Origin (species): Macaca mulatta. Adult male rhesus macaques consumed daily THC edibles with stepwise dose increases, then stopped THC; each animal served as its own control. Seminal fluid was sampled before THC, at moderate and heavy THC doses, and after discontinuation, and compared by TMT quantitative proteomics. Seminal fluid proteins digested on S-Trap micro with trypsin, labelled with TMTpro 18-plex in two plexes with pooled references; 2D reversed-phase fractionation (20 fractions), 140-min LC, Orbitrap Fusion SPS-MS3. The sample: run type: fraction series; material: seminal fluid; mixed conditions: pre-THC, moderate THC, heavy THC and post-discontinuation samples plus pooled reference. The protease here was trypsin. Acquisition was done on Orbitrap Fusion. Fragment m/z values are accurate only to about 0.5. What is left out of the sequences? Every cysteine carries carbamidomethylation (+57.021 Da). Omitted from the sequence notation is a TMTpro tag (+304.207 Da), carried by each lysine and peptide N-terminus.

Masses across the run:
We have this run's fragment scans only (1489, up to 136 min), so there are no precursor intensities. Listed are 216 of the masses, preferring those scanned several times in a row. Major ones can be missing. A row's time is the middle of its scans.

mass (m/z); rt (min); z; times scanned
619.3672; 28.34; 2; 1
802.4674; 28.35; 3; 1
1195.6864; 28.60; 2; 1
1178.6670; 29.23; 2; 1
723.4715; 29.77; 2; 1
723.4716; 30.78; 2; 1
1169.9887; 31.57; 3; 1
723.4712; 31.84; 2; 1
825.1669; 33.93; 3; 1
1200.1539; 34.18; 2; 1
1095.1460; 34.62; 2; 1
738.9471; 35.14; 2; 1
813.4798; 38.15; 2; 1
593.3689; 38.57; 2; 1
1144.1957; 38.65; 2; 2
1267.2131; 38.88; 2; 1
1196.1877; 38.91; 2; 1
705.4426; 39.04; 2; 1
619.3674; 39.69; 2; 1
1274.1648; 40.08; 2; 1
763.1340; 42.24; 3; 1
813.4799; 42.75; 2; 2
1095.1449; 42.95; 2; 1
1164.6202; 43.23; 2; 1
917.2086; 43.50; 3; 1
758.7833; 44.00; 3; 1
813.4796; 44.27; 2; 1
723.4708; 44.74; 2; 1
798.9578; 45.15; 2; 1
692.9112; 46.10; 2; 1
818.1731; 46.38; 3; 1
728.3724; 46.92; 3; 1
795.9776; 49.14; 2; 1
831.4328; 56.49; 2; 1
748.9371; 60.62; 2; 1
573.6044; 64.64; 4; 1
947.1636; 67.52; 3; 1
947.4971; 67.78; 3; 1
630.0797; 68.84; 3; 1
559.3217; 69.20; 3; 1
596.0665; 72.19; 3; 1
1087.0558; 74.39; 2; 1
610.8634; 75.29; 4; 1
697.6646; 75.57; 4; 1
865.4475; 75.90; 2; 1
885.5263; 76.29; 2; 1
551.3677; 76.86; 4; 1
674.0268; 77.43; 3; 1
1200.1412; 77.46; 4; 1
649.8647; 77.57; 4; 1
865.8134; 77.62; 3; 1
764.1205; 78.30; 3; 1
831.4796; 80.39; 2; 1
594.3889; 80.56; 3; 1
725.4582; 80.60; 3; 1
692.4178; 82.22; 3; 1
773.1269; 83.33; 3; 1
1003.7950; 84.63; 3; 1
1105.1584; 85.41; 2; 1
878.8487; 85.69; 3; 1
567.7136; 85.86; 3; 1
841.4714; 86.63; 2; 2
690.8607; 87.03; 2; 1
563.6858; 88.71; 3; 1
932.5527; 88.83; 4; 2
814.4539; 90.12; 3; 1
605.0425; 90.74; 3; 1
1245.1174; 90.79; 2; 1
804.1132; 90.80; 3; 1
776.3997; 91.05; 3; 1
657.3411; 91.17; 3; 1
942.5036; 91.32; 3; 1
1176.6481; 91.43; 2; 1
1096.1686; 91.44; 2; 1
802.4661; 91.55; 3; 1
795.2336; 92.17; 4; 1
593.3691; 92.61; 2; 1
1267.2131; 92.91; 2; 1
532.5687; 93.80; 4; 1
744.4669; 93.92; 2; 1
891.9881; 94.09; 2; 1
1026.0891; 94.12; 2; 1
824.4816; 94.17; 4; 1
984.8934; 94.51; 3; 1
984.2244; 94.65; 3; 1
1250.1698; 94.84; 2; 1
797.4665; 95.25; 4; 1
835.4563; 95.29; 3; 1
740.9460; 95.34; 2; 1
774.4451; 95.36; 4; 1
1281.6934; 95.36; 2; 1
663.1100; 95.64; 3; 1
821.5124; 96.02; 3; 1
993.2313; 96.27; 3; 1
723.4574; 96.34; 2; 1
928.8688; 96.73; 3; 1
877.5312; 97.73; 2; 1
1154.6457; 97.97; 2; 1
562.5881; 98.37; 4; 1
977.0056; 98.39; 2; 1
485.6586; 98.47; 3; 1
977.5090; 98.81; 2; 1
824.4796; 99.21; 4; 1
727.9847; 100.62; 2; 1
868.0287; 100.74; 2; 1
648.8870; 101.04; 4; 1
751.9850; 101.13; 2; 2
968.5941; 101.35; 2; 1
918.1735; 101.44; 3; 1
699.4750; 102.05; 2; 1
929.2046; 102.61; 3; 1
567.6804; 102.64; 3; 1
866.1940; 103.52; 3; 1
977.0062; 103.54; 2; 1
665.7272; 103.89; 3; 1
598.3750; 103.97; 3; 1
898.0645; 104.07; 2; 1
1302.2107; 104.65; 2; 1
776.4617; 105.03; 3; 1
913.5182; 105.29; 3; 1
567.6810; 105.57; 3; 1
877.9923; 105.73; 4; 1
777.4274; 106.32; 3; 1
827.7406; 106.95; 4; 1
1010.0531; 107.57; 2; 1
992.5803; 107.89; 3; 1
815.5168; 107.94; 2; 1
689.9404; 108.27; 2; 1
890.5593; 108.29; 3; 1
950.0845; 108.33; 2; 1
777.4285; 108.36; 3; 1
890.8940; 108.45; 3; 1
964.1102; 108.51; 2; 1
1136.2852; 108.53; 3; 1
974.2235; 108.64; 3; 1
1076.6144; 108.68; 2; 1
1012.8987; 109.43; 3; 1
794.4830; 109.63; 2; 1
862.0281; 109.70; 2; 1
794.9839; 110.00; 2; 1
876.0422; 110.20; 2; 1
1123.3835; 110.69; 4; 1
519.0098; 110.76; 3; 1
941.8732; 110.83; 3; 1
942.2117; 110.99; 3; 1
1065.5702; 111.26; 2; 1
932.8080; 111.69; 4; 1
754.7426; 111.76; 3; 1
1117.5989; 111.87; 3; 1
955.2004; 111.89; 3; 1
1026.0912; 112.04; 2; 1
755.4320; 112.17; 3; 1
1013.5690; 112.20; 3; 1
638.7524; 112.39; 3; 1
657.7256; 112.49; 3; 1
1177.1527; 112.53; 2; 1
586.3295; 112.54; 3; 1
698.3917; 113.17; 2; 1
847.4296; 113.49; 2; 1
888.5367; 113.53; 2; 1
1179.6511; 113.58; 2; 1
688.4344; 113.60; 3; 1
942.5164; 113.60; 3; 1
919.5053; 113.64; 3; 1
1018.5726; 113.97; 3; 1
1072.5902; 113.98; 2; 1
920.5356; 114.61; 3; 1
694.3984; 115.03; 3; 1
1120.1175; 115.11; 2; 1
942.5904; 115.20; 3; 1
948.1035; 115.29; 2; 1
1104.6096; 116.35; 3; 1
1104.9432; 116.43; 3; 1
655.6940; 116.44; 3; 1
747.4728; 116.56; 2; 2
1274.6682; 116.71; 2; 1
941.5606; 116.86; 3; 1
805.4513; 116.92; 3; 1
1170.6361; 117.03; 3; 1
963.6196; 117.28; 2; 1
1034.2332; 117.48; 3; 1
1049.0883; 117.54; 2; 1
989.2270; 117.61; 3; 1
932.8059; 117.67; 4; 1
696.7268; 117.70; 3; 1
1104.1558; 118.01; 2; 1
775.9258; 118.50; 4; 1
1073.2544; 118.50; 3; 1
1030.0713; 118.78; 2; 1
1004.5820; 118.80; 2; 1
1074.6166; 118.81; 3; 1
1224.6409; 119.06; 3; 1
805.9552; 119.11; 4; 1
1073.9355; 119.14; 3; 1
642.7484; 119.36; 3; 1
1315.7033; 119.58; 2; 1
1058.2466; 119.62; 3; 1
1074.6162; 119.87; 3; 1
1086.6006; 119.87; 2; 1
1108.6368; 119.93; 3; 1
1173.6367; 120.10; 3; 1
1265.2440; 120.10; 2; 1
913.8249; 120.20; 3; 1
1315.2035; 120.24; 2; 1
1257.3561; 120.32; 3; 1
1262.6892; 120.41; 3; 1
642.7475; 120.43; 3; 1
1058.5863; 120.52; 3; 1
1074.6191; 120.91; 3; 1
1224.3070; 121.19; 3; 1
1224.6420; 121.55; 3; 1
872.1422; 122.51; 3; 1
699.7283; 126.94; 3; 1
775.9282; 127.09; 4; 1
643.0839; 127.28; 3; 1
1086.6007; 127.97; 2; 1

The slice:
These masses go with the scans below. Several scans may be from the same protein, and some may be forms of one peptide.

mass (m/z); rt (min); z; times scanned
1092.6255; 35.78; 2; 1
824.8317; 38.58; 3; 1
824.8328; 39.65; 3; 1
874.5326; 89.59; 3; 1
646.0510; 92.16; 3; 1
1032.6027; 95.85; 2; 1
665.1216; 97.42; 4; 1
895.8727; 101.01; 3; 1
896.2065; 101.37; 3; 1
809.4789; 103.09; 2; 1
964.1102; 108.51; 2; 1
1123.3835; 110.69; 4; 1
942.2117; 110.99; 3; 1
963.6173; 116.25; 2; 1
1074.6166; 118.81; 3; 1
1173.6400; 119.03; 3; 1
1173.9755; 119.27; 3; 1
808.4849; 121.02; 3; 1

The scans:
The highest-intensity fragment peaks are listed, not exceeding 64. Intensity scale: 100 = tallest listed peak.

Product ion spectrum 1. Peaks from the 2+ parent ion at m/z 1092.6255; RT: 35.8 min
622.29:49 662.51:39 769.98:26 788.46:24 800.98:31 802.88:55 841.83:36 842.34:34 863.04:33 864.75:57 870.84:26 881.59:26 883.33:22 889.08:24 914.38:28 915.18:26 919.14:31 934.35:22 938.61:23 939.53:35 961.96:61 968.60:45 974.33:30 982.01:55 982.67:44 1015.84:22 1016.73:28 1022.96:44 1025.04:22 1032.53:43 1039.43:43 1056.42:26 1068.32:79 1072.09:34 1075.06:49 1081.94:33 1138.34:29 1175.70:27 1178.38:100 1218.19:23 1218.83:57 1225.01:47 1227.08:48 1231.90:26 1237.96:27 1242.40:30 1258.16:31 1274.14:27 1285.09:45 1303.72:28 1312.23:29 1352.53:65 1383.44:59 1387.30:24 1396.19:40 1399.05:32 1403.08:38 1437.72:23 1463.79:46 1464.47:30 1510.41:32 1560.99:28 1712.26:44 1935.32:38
First choice: LEDIEQALSPSVFK [highly likely]
From: Plasma protease C1 inhibitor (SERPING1, F7F4G6)
Fragment assignments: 968.60 -> y6; 1032.53 -> b6; 662.51 -> b3; 1081.94 -> y7; 1303.72 -> b9; 881.59 -> y5

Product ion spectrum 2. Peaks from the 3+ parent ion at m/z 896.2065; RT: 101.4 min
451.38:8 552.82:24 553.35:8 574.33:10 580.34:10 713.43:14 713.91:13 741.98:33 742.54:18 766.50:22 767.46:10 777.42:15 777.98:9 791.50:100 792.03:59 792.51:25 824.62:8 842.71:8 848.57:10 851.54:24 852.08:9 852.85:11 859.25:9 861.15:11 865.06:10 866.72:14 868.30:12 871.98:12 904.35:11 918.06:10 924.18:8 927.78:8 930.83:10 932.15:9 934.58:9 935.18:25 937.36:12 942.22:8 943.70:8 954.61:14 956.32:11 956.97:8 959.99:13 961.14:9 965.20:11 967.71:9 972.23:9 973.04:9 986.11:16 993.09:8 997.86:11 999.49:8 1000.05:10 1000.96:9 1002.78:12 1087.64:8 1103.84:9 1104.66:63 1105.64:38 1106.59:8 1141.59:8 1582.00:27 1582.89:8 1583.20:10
First choice: VKPTIFMGVPQIWEK selected as M+1 [almost certain]
From: Long-chain-fatty-acid--CoA ligase ACSBG2 (ACSBG2, F6YKP9)
Fragment assignments: 791.50 -> b9++; 1104.66 -> y6; 1105.64 -> y6 13C; 741.98 -> b8++; 1582.00 -> b9; 552.82 -> y6++; 766.50 -> y3; 713.43 -> b7++; 904.35 -> b11++; 574.33 -> b5++; 767.46 -> y3 13C; 580.34 -> y2; 451.38 -> y1; 1582.89 -> b9 13C; 1087.64 -> y6-NH3; 1141.59 -> y14++

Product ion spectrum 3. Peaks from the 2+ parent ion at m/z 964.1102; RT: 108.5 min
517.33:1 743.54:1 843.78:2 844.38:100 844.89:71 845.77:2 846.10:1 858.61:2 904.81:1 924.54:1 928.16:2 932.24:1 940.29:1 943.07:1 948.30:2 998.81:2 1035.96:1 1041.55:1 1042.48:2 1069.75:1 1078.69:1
First choice: LVLLN(deam)AIYLSAK [more likely than not]
From: Plasma protease C1 inhibitor (SERPING1, F7F4G6), if the peptide is right
Fragment assignments: 998.81 -> y6; 1042.48 -> b7

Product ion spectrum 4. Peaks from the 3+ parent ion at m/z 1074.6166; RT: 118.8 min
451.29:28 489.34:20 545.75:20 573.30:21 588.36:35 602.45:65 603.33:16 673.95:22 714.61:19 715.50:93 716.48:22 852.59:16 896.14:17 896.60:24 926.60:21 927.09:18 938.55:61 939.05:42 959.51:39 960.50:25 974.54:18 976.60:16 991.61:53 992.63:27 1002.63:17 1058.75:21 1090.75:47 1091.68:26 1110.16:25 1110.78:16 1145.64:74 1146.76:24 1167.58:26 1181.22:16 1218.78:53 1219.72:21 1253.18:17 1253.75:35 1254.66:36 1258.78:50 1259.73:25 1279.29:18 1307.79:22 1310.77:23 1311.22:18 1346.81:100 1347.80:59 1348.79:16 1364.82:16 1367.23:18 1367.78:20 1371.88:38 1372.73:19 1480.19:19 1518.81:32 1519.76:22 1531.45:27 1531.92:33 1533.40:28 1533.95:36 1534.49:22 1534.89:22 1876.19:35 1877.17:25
First choice: ALLIFEVQQPFLFLLWDQQHK [almost certain]
From: Plasma protease C1 inhibitor (SERPING1, F7F4G6)
Fragment assignments: 1346.81 -> b9; 715.50 -> b4; 1145.64 -> y6; 602.45 -> b3; 938.55 -> y12++; 1347.80 -> b9 13C; 991.61 -> b6; 1218.78 -> b8; 1258.78 -> y7; 1090.75 -> b7; 959.51 -> y5; 1371.88 -> y8; 1254.66 -> y17++; 1253.75 -> b18++; 1876.19 -> y12; 588.36 -> y2; 1518.81 -> y9; 451.29 -> y1; 992.63 -> b6 13C; 1091.68 -> b7 13C; 1877.17 -> y12 13C; 1259.73 -> y7 13C; 960.50 -> y5 13C; 1146.76 -> y6 13C; 1310.77 -> y18++; 673.95 -> b9++; 1519.76 -> y9 13C; 716.48 -> y3; 573.30 -> y6++; 1219.72 -> b8 13C; 489.34 -> b2; 1372.73 -> y8 13C; 1367.23 -> y19++; 1002.63 -> y13++; 603.33 -> b3 13C; 852.59 -> b12++

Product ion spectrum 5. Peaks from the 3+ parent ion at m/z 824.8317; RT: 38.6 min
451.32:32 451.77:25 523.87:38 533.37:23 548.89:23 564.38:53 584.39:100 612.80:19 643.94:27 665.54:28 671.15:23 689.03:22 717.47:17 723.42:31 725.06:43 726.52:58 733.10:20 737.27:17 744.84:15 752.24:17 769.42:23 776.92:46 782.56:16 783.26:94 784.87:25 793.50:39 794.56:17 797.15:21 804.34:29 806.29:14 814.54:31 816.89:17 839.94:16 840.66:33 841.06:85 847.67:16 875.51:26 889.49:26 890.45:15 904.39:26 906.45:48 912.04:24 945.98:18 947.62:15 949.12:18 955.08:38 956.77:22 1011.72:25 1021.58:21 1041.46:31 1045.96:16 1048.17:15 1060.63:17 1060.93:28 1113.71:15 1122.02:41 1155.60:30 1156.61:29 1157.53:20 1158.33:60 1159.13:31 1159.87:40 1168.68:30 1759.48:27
First choice: KYPVAHFIDQTLK [almost certain]
From: Plasma protease C1 inhibitor (SERPING1, F7F4G6)
Fragment assignments: 584.39 -> b5++; 783.26 -> b8++; 726.52 -> b7++; 564.38 -> y2; 793.50 -> y4; 955.08 -> b11++; 840.66 -> b9++; 451.32 -> y1; 1168.68 -> y7; 665.54 -> y3; 643.94 -> b6-H2O++; 904.39 -> b10++; 1011.72 -> b12++; 548.89 -> b4++; 689.03 -> y9++; 1021.58 -> y6; 794.56 -> y4 13C; 717.47 -> b7-H2O++

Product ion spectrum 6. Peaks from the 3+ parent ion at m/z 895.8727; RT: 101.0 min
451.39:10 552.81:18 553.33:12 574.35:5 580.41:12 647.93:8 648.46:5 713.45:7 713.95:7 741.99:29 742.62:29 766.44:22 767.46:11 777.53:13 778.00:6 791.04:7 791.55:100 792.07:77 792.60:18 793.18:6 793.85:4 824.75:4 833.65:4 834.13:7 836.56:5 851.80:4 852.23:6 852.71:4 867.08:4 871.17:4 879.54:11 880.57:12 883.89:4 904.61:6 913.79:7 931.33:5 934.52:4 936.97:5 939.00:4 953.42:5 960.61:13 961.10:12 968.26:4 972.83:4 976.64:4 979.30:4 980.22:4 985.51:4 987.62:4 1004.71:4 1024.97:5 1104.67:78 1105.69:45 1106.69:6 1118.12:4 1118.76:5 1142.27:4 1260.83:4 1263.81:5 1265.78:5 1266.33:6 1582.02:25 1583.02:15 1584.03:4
First choice: VKPTIFMGVPQIWEK [almost certain]
From: Long-chain-fatty-acid--CoA ligase ACSBG2 (ACSBG2, F6YKP9)
Fragment assignments: 791.55 -> b9++; 1104.67 -> y6; 1105.69 -> y6 13C; 741.99 -> b8++; 1582.02 -> b9; 766.44 -> y3; 552.81 -> y6++; 1583.02 -> b9 13C; 960.61 -> b12++; 580.41 -> y2; 879.54 -> y4; 767.46 -> y3 13C; 451.39 -> y1; 647.93 -> b6++; 713.45 -> b7++; 836.56 -> b2; 1260.83 -> y8; 1118.12 -> b14++

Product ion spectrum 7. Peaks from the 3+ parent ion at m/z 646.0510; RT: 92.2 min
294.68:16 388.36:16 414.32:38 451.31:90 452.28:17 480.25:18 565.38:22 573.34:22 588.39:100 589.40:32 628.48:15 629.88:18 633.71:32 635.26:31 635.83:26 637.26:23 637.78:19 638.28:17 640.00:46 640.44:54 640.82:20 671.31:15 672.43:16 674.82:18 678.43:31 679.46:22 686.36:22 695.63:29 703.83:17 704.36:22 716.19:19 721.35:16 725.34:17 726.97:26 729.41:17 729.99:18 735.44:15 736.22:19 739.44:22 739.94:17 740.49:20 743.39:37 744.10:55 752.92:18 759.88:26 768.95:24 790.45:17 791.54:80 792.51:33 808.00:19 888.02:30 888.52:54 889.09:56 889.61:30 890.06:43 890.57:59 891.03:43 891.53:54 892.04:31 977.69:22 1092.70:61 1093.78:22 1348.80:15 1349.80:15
Relative to scan 4, this peptide measures about 1285.70 Da lighter. The peaks in common include scan 4's y1, y2 and y6++.
First choice: LFLLWDQQHK [almost certain]
From: Plasma protease C1 inhibitor (SERPING1, F7F4G6)
Fragment assignments: 588.39 -> y2; 451.31 -> y1; 791.54 -> b4; 1092.70 -> b6; 640.44 -> p-H2O+++; 743.39 -> b9++; 792.51 -> b4 13C; 589.40 -> y2 13C; 678.43 -> b3; 759.88 -> y9++; 573.34 -> y6++; 1093.78 -> b6 13C; 686.36 -> y8++; 977.69 -> b5; 565.38 -> b2; 480.25 -> y5++; 674.82 -> b8++; 629.88 -> y7++; 452.28 -> y1 13C; 294.68 -> y2++; 1349.80 -> b8 13C; 1348.80 -> b8

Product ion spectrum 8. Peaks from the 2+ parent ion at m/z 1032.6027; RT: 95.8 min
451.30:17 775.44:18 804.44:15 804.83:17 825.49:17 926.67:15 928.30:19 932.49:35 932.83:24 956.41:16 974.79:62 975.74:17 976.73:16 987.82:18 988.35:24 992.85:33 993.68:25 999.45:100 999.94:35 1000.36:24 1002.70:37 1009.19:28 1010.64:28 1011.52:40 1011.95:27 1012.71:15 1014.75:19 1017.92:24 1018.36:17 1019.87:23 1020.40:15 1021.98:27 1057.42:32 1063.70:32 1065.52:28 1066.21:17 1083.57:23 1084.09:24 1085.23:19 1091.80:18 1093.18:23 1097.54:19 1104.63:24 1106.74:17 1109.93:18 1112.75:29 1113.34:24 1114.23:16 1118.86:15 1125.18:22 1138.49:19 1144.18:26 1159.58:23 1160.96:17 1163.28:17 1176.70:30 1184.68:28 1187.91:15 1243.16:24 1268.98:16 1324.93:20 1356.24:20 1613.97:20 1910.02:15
First choice: LSGNVLSYTFQVK [highly likely]
From: Complement component C7 (C7, A0A1D5Q0A8)
Fragment assignments: 1176.70 -> y7; 1159.58 -> y7-NH3; 1613.97 -> b12; 1138.49 -> b8; 775.44 -> b5; 451.30 -> y1; 825.49 -> y4; 926.67 -> y5

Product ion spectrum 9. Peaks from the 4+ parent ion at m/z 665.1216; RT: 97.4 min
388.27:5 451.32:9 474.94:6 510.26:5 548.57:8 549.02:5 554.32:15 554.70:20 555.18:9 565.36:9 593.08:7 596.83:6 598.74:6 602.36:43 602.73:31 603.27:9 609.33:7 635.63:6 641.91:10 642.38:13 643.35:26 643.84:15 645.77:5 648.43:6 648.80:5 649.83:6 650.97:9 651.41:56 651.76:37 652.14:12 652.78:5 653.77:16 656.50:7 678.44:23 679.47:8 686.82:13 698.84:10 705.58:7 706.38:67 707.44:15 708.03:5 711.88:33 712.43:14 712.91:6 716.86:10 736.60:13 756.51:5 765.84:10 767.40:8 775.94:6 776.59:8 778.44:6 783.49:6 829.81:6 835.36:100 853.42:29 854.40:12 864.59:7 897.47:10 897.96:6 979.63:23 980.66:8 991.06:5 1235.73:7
First choice: FLLWDQQHKFPVFMGR [almost certain]
From: Plasma protease C1 inhibitor (SERPING1, F7F4G6)
Fragment assignments: 835.36 -> y7-H2O; 706.38 -> y6; 651.41 -> b10+++; 602.36 -> b9+++; 711.88 -> y9++; 853.42 -> y7; 643.35 -> y8++; 678.44 -> b3; 979.63 -> b5; 707.44 -> y6 13C; 686.82 -> b8++; 854.40 -> y7 13C; 716.86 -> b12+++; 765.84 -> b13+++; 897.47 -> y12++; 565.36 -> b2; 980.66 -> b5 13C; 679.47 -> b3 13C; 609.33 -> y5; 1235.73 -> b7; 864.59 -> b4; 775.94 -> y10++; 510.26 -> y4

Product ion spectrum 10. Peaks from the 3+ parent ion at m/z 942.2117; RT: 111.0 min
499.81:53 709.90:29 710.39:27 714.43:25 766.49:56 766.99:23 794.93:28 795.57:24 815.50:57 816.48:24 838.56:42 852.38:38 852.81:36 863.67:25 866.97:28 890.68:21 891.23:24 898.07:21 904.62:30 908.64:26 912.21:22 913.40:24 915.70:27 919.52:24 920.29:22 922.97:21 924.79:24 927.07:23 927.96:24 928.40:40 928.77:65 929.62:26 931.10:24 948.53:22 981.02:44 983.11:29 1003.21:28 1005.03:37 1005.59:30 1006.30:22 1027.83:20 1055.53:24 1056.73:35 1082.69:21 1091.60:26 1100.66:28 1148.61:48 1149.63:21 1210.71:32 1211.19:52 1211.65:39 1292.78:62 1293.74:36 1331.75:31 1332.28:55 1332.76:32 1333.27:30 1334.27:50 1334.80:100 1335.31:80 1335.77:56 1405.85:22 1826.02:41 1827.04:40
First choice: VPLRIDSGLYLGSGYLTAIQNLR selected as M+1 [almost certain]
From: Lactotransferrin (LTF, F7BYZ5)
Fragment assignments: 928.77 -> y8; 1292.78 -> y12; 815.50 -> y7; 766.49 -> b11++; 499.81 -> b6++; 1148.61 -> y10; 838.56 -> b13++; 1826.02 -> y17; 1827.04 -> y17 13C; 1211.65 -> b20++; 1005.03 -> b16++; 1293.74 -> y12 13C; 1210.71 -> y22++; 904.62 -> y17-H2O++; 709.90 -> b10++; 794.93 -> b12++; 866.97 -> b14++; 929.62 -> y8 13C; 1091.60 -> y9; 714.43 -> y6; 1055.53 -> b17++; 913.40 -> y17++; 816.48 -> y7 13C; 948.53 -> b15++; 1405.85 -> y13; 1149.63 -> y10 13C; 1027.83 -> y19++

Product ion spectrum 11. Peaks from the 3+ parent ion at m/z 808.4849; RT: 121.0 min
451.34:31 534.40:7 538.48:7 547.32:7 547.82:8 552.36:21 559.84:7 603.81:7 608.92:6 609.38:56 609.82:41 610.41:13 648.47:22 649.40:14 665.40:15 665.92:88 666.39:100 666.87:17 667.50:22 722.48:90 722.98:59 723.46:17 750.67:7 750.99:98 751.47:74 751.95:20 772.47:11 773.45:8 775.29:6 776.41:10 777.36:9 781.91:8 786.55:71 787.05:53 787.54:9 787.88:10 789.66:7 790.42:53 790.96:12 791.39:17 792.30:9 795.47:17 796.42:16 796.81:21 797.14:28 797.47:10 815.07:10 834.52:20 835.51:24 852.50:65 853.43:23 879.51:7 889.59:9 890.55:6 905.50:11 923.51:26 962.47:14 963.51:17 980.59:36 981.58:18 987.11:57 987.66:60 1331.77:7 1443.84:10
First choice: SIASLLTQVLLGAGENTK [almost certain]
From: Plasma protease C1 inhibitor (SERPING1, F7F4G6)
Fragment assignments: 666.39 -> y3; 750.99 -> b12++; 722.48 -> b11++; 665.92 -> b10++; 786.55 -> b13++; 852.50 -> y5; 987.11 -> b17++; 609.38 -> b9++; 980.59 -> y7; 451.34 -> y1; 923.51 -> y6; 835.51 -> y5-NH3; 853.43 -> y5 13C; 648.47 -> y3-H2O; 552.36 -> y2; 834.52 -> y5-H2O; 981.58 -> y7 13C; 963.51 -> y7-NH3; 795.47 -> y4; 905.50 -> y6-H2O; 1443.84 -> b11; 776.41 -> b5; 815.07 -> b14++; 889.59 -> b6; 879.51 -> b15++; 547.32 -> y8++; 534.40 -> y2-H2O; 603.81 -> y9++; 559.84 -> b8++; 890.55 -> b6 13C

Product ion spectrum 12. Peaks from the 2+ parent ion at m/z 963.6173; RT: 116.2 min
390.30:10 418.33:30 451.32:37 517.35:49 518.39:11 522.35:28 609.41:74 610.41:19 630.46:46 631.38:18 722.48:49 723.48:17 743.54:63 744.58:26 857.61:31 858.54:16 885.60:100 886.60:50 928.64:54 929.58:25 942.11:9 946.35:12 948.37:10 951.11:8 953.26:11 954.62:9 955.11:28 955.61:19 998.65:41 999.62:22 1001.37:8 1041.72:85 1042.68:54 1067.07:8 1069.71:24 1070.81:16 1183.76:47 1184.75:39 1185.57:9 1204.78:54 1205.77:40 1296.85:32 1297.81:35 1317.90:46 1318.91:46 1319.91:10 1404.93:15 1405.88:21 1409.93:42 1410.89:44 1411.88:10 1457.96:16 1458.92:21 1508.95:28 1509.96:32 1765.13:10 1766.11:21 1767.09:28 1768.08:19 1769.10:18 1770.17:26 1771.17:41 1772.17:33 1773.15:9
First choice: LVLLNAIYLSAK [almost certain]
From: Plasma protease C1 inhibitor (SERPING1, F7F4G6)
Fragment assignments: 885.60 -> y5; 1041.72 -> b7; 609.41 -> y3; 743.54 -> b4; 928.64 -> b6; 1204.78 -> b8; 1042.68 -> b7 13C; 886.60 -> y5 13C; 517.35 -> b2; 722.48 -> y4; 1183.76 -> y8; 1317.90 -> b9; 630.46 -> b3; 1318.91 -> b9 13C; 1410.89 -> y10 13C; 1409.93 -> y10; 998.65 -> y6; 1205.77 -> b8 13C; 1184.75 -> y8 13C; 451.32 -> y1; 1296.85 -> y9; 1509.96 -> y11 13C; 857.61 -> b5; 418.33 -> b1; 522.35 -> y2; 1508.95 -> y11; 744.58 -> b4 13C; 929.58 -> b6 13C; 1069.71 -> y7; 999.62 -> y6 13C; 1458.92 -> b11-NH3; 610.41 -> y3 13C; 631.38 -> b3 13C; 723.48 -> y4 13C; 1070.81 -> y7 13C; 1457.96 -> b11-H2O; 858.54 -> b5 13C; 1404.93 -> b10; 518.39 -> b2 13C; 390.30 -> a1; 954.62 -> p-H2O++

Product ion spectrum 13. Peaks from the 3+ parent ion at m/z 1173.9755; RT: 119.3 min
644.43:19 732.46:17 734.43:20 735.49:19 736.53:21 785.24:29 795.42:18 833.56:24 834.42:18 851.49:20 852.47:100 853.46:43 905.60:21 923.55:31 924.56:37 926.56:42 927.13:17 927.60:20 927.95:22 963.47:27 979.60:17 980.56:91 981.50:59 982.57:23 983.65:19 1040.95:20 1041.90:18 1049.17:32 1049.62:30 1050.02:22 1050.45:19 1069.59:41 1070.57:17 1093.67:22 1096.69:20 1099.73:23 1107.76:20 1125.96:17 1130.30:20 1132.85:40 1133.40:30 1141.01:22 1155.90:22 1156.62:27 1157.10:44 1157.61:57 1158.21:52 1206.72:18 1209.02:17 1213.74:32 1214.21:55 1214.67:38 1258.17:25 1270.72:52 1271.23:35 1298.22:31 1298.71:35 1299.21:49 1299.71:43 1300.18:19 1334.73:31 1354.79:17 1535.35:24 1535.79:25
Against scan 11, this peptide measures about 1096.47 Da heavier. The peaks in common include scan 11's y4, y5, y6 and y7. Moved by the same mass, divided by the ion's charge: that scan's b9++ to 1157.61 (b19++ here), b10++ to 1214.21 (b20++ here), b11++ to 1270.72 (b21++ here), b12++ to 1299.21 (b22++ here), b13++ to 1334.73 (b23++ here).
First choice: AETNMAFSPFSIASLLTQ(deam)VLLGAGENTK [more likely than not] or AETNMAFSPFSIASLLTQVLLGAGENTK selected as M+1 [less likely]
From: Plasma protease C1 inhibitor (SERPING1, F7F4G6), if the peptide is right
Fragment assignments for the first candidate: 852.47 -> y5; 980.56 -> y7; 981.50 -> y7 13C; 1157.61 -> b19++; 1214.21 -> b20++; 1270.72 -> b21++; 1299.21 -> b22++; 853.46 -> y5 13C; 1069.59 -> b7; 1334.73 -> b23++; 923.55 -> y6; 1156.62 -> b8; 963.47 -> y7-NH3; 1535.79 -> y12; 1535.35 -> b27++; 1093.67 -> y8; 905.60 -> y6-H2O or b6-NH3; 851.49 -> b5; 795.42 -> y4; 1206.72 -> y9; 1070.57 -> b7 13C

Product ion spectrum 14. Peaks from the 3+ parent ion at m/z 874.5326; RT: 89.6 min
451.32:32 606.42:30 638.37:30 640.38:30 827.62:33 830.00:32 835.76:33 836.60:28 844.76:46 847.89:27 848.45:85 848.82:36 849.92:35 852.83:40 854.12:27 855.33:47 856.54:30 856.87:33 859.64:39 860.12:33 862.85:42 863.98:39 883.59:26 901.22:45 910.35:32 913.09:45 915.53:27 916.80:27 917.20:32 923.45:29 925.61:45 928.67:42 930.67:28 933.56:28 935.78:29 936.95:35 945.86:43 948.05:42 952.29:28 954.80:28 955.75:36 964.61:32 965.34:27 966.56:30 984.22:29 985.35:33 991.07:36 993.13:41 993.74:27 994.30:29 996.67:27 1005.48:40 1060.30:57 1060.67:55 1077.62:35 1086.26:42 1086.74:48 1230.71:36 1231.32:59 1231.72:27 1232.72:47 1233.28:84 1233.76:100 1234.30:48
First choice: YLGPQYVTAITNLKK [more likely than not]
From: Lactotransferrin (LTF, F7BYZ5), if the peptide is right
Fragment assignments: 1086.26 -> b14++; 1077.62 -> y14++; 451.32 -> y1; 638.37 -> b3; 606.42 -> y5++; 996.67 -> y3; 883.59 -> y2

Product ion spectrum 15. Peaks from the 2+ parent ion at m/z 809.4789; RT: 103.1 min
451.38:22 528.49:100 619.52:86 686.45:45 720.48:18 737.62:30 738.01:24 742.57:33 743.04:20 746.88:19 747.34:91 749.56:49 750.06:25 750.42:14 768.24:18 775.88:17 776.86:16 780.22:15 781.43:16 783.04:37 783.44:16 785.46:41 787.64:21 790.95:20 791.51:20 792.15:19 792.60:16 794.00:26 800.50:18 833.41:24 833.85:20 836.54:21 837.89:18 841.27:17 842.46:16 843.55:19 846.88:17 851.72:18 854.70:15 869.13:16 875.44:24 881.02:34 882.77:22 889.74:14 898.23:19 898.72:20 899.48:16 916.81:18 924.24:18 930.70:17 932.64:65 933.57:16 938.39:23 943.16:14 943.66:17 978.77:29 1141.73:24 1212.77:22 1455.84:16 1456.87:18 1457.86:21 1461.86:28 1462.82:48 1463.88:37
First choice: TAGWIVPIGMLR [more likely than not]
From: Lactotransferrin (LTF, F7BYZ5), if the peptide is right
Fragment assignments: 932.64 -> b6; 686.45 -> y6; 785.46 -> y7; 1141.73 -> y10; 833.41 -> b5; 1212.77 -> y11; 898.72 -> y8; 720.48 -> b4; 800.50 -> p-H2O++; 933.57 -> b6 13C

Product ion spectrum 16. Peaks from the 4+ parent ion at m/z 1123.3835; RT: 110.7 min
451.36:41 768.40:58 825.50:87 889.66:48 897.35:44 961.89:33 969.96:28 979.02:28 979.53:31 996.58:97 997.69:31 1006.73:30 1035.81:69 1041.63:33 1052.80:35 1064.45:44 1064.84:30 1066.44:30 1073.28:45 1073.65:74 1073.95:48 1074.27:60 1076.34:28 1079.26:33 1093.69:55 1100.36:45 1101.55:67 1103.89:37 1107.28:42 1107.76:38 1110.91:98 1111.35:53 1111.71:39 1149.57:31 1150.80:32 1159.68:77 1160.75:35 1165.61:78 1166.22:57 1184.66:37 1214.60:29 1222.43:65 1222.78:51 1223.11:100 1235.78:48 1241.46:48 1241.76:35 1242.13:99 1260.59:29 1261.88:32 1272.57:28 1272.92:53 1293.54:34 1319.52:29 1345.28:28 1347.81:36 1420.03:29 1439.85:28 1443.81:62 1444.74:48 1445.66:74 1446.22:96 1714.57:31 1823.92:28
First choice: GNSIFGLAPMLSDTDKKPFTAILYGNGPGYK selected as M+1 [more likely than not] or GN(deam)SIFGLAPMLSDTDKKPFTAILYGNGPGYK [less likely]
Either deamidation, or the instrument picked a heavier isotope.
From: Alkaline phosphatase (ALPL, A0A1D5R5B1)
Fragment assignments for the first candidate: 996.58 -> y7; 825.50 -> y5; 1159.68 -> y8; 1073.65 -> b22+++; 1035.81 -> b21+++; 768.40 -> y4; 889.66 -> y16+++; 451.36 -> y1; 1184.66 -> b25+++; 1160.75 -> y8 13C; 961.89 -> y18+++; 997.69 -> y7 13C; 1439.85 -> y11-NH3; 1823.92 -> b15

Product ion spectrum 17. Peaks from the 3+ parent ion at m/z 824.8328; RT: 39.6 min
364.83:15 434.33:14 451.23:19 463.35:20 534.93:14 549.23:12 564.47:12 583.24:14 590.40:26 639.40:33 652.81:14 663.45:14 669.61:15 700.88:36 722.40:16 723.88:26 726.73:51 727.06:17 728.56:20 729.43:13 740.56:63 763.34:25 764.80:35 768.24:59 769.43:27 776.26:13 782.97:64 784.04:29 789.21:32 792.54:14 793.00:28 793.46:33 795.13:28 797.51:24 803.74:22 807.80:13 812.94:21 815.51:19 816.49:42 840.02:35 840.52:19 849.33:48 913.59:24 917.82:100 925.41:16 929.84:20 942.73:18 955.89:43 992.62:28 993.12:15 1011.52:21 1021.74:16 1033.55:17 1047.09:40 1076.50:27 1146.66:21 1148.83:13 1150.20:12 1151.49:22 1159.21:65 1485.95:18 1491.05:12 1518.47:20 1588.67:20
The same precursor as scan 5. The peaks in common include that scan's b7++, b8++, b9++, b12++, y1, y2, y4 and y6.
First choice: KYPVAHFIDQTLK [almost certain]
From: Plasma protease C1 inhibitor (SERPING1, F7F4G6)
Fragment assignments: 782.97 -> b8++; 726.73 -> b7++; 793.46 -> y4; 1011.52 -> b12++; 451.23 -> y1; 840.52 -> b9++; 1021.74 -> y6; 434.33 -> y1-NH3; 652.81 -> b6++; 549.23 -> b4++; 564.47 -> y2

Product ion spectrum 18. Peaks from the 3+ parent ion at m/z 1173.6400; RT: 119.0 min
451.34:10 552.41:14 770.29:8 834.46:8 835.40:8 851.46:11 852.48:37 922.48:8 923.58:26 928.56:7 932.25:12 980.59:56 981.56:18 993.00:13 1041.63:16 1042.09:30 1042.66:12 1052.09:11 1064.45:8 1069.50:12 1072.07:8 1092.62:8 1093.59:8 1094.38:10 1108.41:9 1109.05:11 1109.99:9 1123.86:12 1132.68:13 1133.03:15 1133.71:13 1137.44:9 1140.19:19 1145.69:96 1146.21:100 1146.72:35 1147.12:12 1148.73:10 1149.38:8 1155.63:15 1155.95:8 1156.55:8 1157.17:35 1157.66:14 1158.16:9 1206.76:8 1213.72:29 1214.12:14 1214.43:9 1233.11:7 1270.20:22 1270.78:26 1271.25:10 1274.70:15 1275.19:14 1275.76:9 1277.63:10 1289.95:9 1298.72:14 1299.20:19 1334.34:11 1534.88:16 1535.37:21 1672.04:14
Relative to scan 11, this peptide measures about 1095.47 Da heavier. Shared peaks include scan 11's y1, y2, y5, y6 and y7. Shifted by that mass, divided by the ion's charge: that scan's b9++ to 1157.17 (b19++ here), b10++ to 1213.72 (b20++ here), b11++ to 1270.20 (b21++ here), b12++ to 1298.72 (b22++ here), b13++ to 1334.34 (b23++ here).
First choice: AETNMAFSPFSIASLLTQVLLGAGENTK [almost certain]
From: Plasma protease C1 inhibitor (SERPING1, F7F4G6)
Fragment assignments: 980.59 -> y7; 852.48 -> y5; 1157.17 -> b19++; 1213.72 -> b20++; 923.58 -> y6; 1270.20 -> b21++; 981.56 -> y7 13C; 1534.88 -> y12; 552.41 -> y2; 1298.72 -> b22++; 1133.71 -> y19++; 993.00 -> b16++; 1069.50 -> b7; 1334.34 -> b23++; 851.46 -> b5; 451.34 -> y1; 1289.95 -> b22-H2O++; 834.46 -> b5-NH3 or y5-H2O; 1093.59 -> y8; 1206.76 -> y9; 922.48 -> b6

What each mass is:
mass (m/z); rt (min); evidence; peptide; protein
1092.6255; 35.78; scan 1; LEDIEQALSPSVFK; SERPING1
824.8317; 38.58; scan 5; KYPVAHFIDQTLK; SERPING1
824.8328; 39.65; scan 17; KYPVAHFIDQTLK; SERPING1
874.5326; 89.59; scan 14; YLGPQYVTAITNLKK (uncertain); LTF, if the peptide is right
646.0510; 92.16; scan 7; LFLLWDQQHK; SERPING1
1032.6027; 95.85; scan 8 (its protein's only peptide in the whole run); LSGNVLSYTFQVK; Complement component C7 (A0A1D5Q0A8) (rests on one peptide)
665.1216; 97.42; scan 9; FLLWDQQHKFPVFMGR; SERPING1
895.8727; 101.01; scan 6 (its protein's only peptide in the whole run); VKPTIFMGVPQIWEK; ACSBG2 (rests on one peptide)
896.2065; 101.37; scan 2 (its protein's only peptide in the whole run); VKPTIFMGVPQIWEK selected as M+1; ACSBG2 (rests on one peptide)
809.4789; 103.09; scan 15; TAGWIVPIGMLR (uncertain); LTF, if the peptide is right
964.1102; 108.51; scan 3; LVLLN(deam)AIYLSAK (uncertain); SERPING1, if the peptide is right
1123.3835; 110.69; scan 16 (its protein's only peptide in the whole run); GNSIFGLAPMLSDTDKKPFTAILYGNGPGYK selected as M+1 (uncertain); ALPL (rests on one peptide)
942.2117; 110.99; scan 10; VPLRIDSGLYLGSGYLTAIQNLR selected as M+1; LTF
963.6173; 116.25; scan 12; LVLLNAIYLSAK; SERPING1
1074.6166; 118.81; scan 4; ALLIFEVQQPFLFLLWDQQHK; SERPING1
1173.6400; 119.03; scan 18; AETNMAFSPFSIASLLTQVLLGAGENTK; SERPING1
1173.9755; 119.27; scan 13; AETNMAFSPFSIASLLTQ(deam)VLLGAGENTK (uncertain); SERPING1, if the peptide is right
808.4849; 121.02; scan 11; SIASLLTQVLLGAGENTK; SERPING1

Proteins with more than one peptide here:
- Scans 1, 4, 5, 7, 9, 11, 12, 17 and 18: 8 peptides of Plasma protease C1 inhibitor (SERPING1, F7F4G6). These scans cover residues 290-317, 414-425, 456-468, 494-507 and 594-621 of its 627 residues. Scans 3 and 13 may belong here too.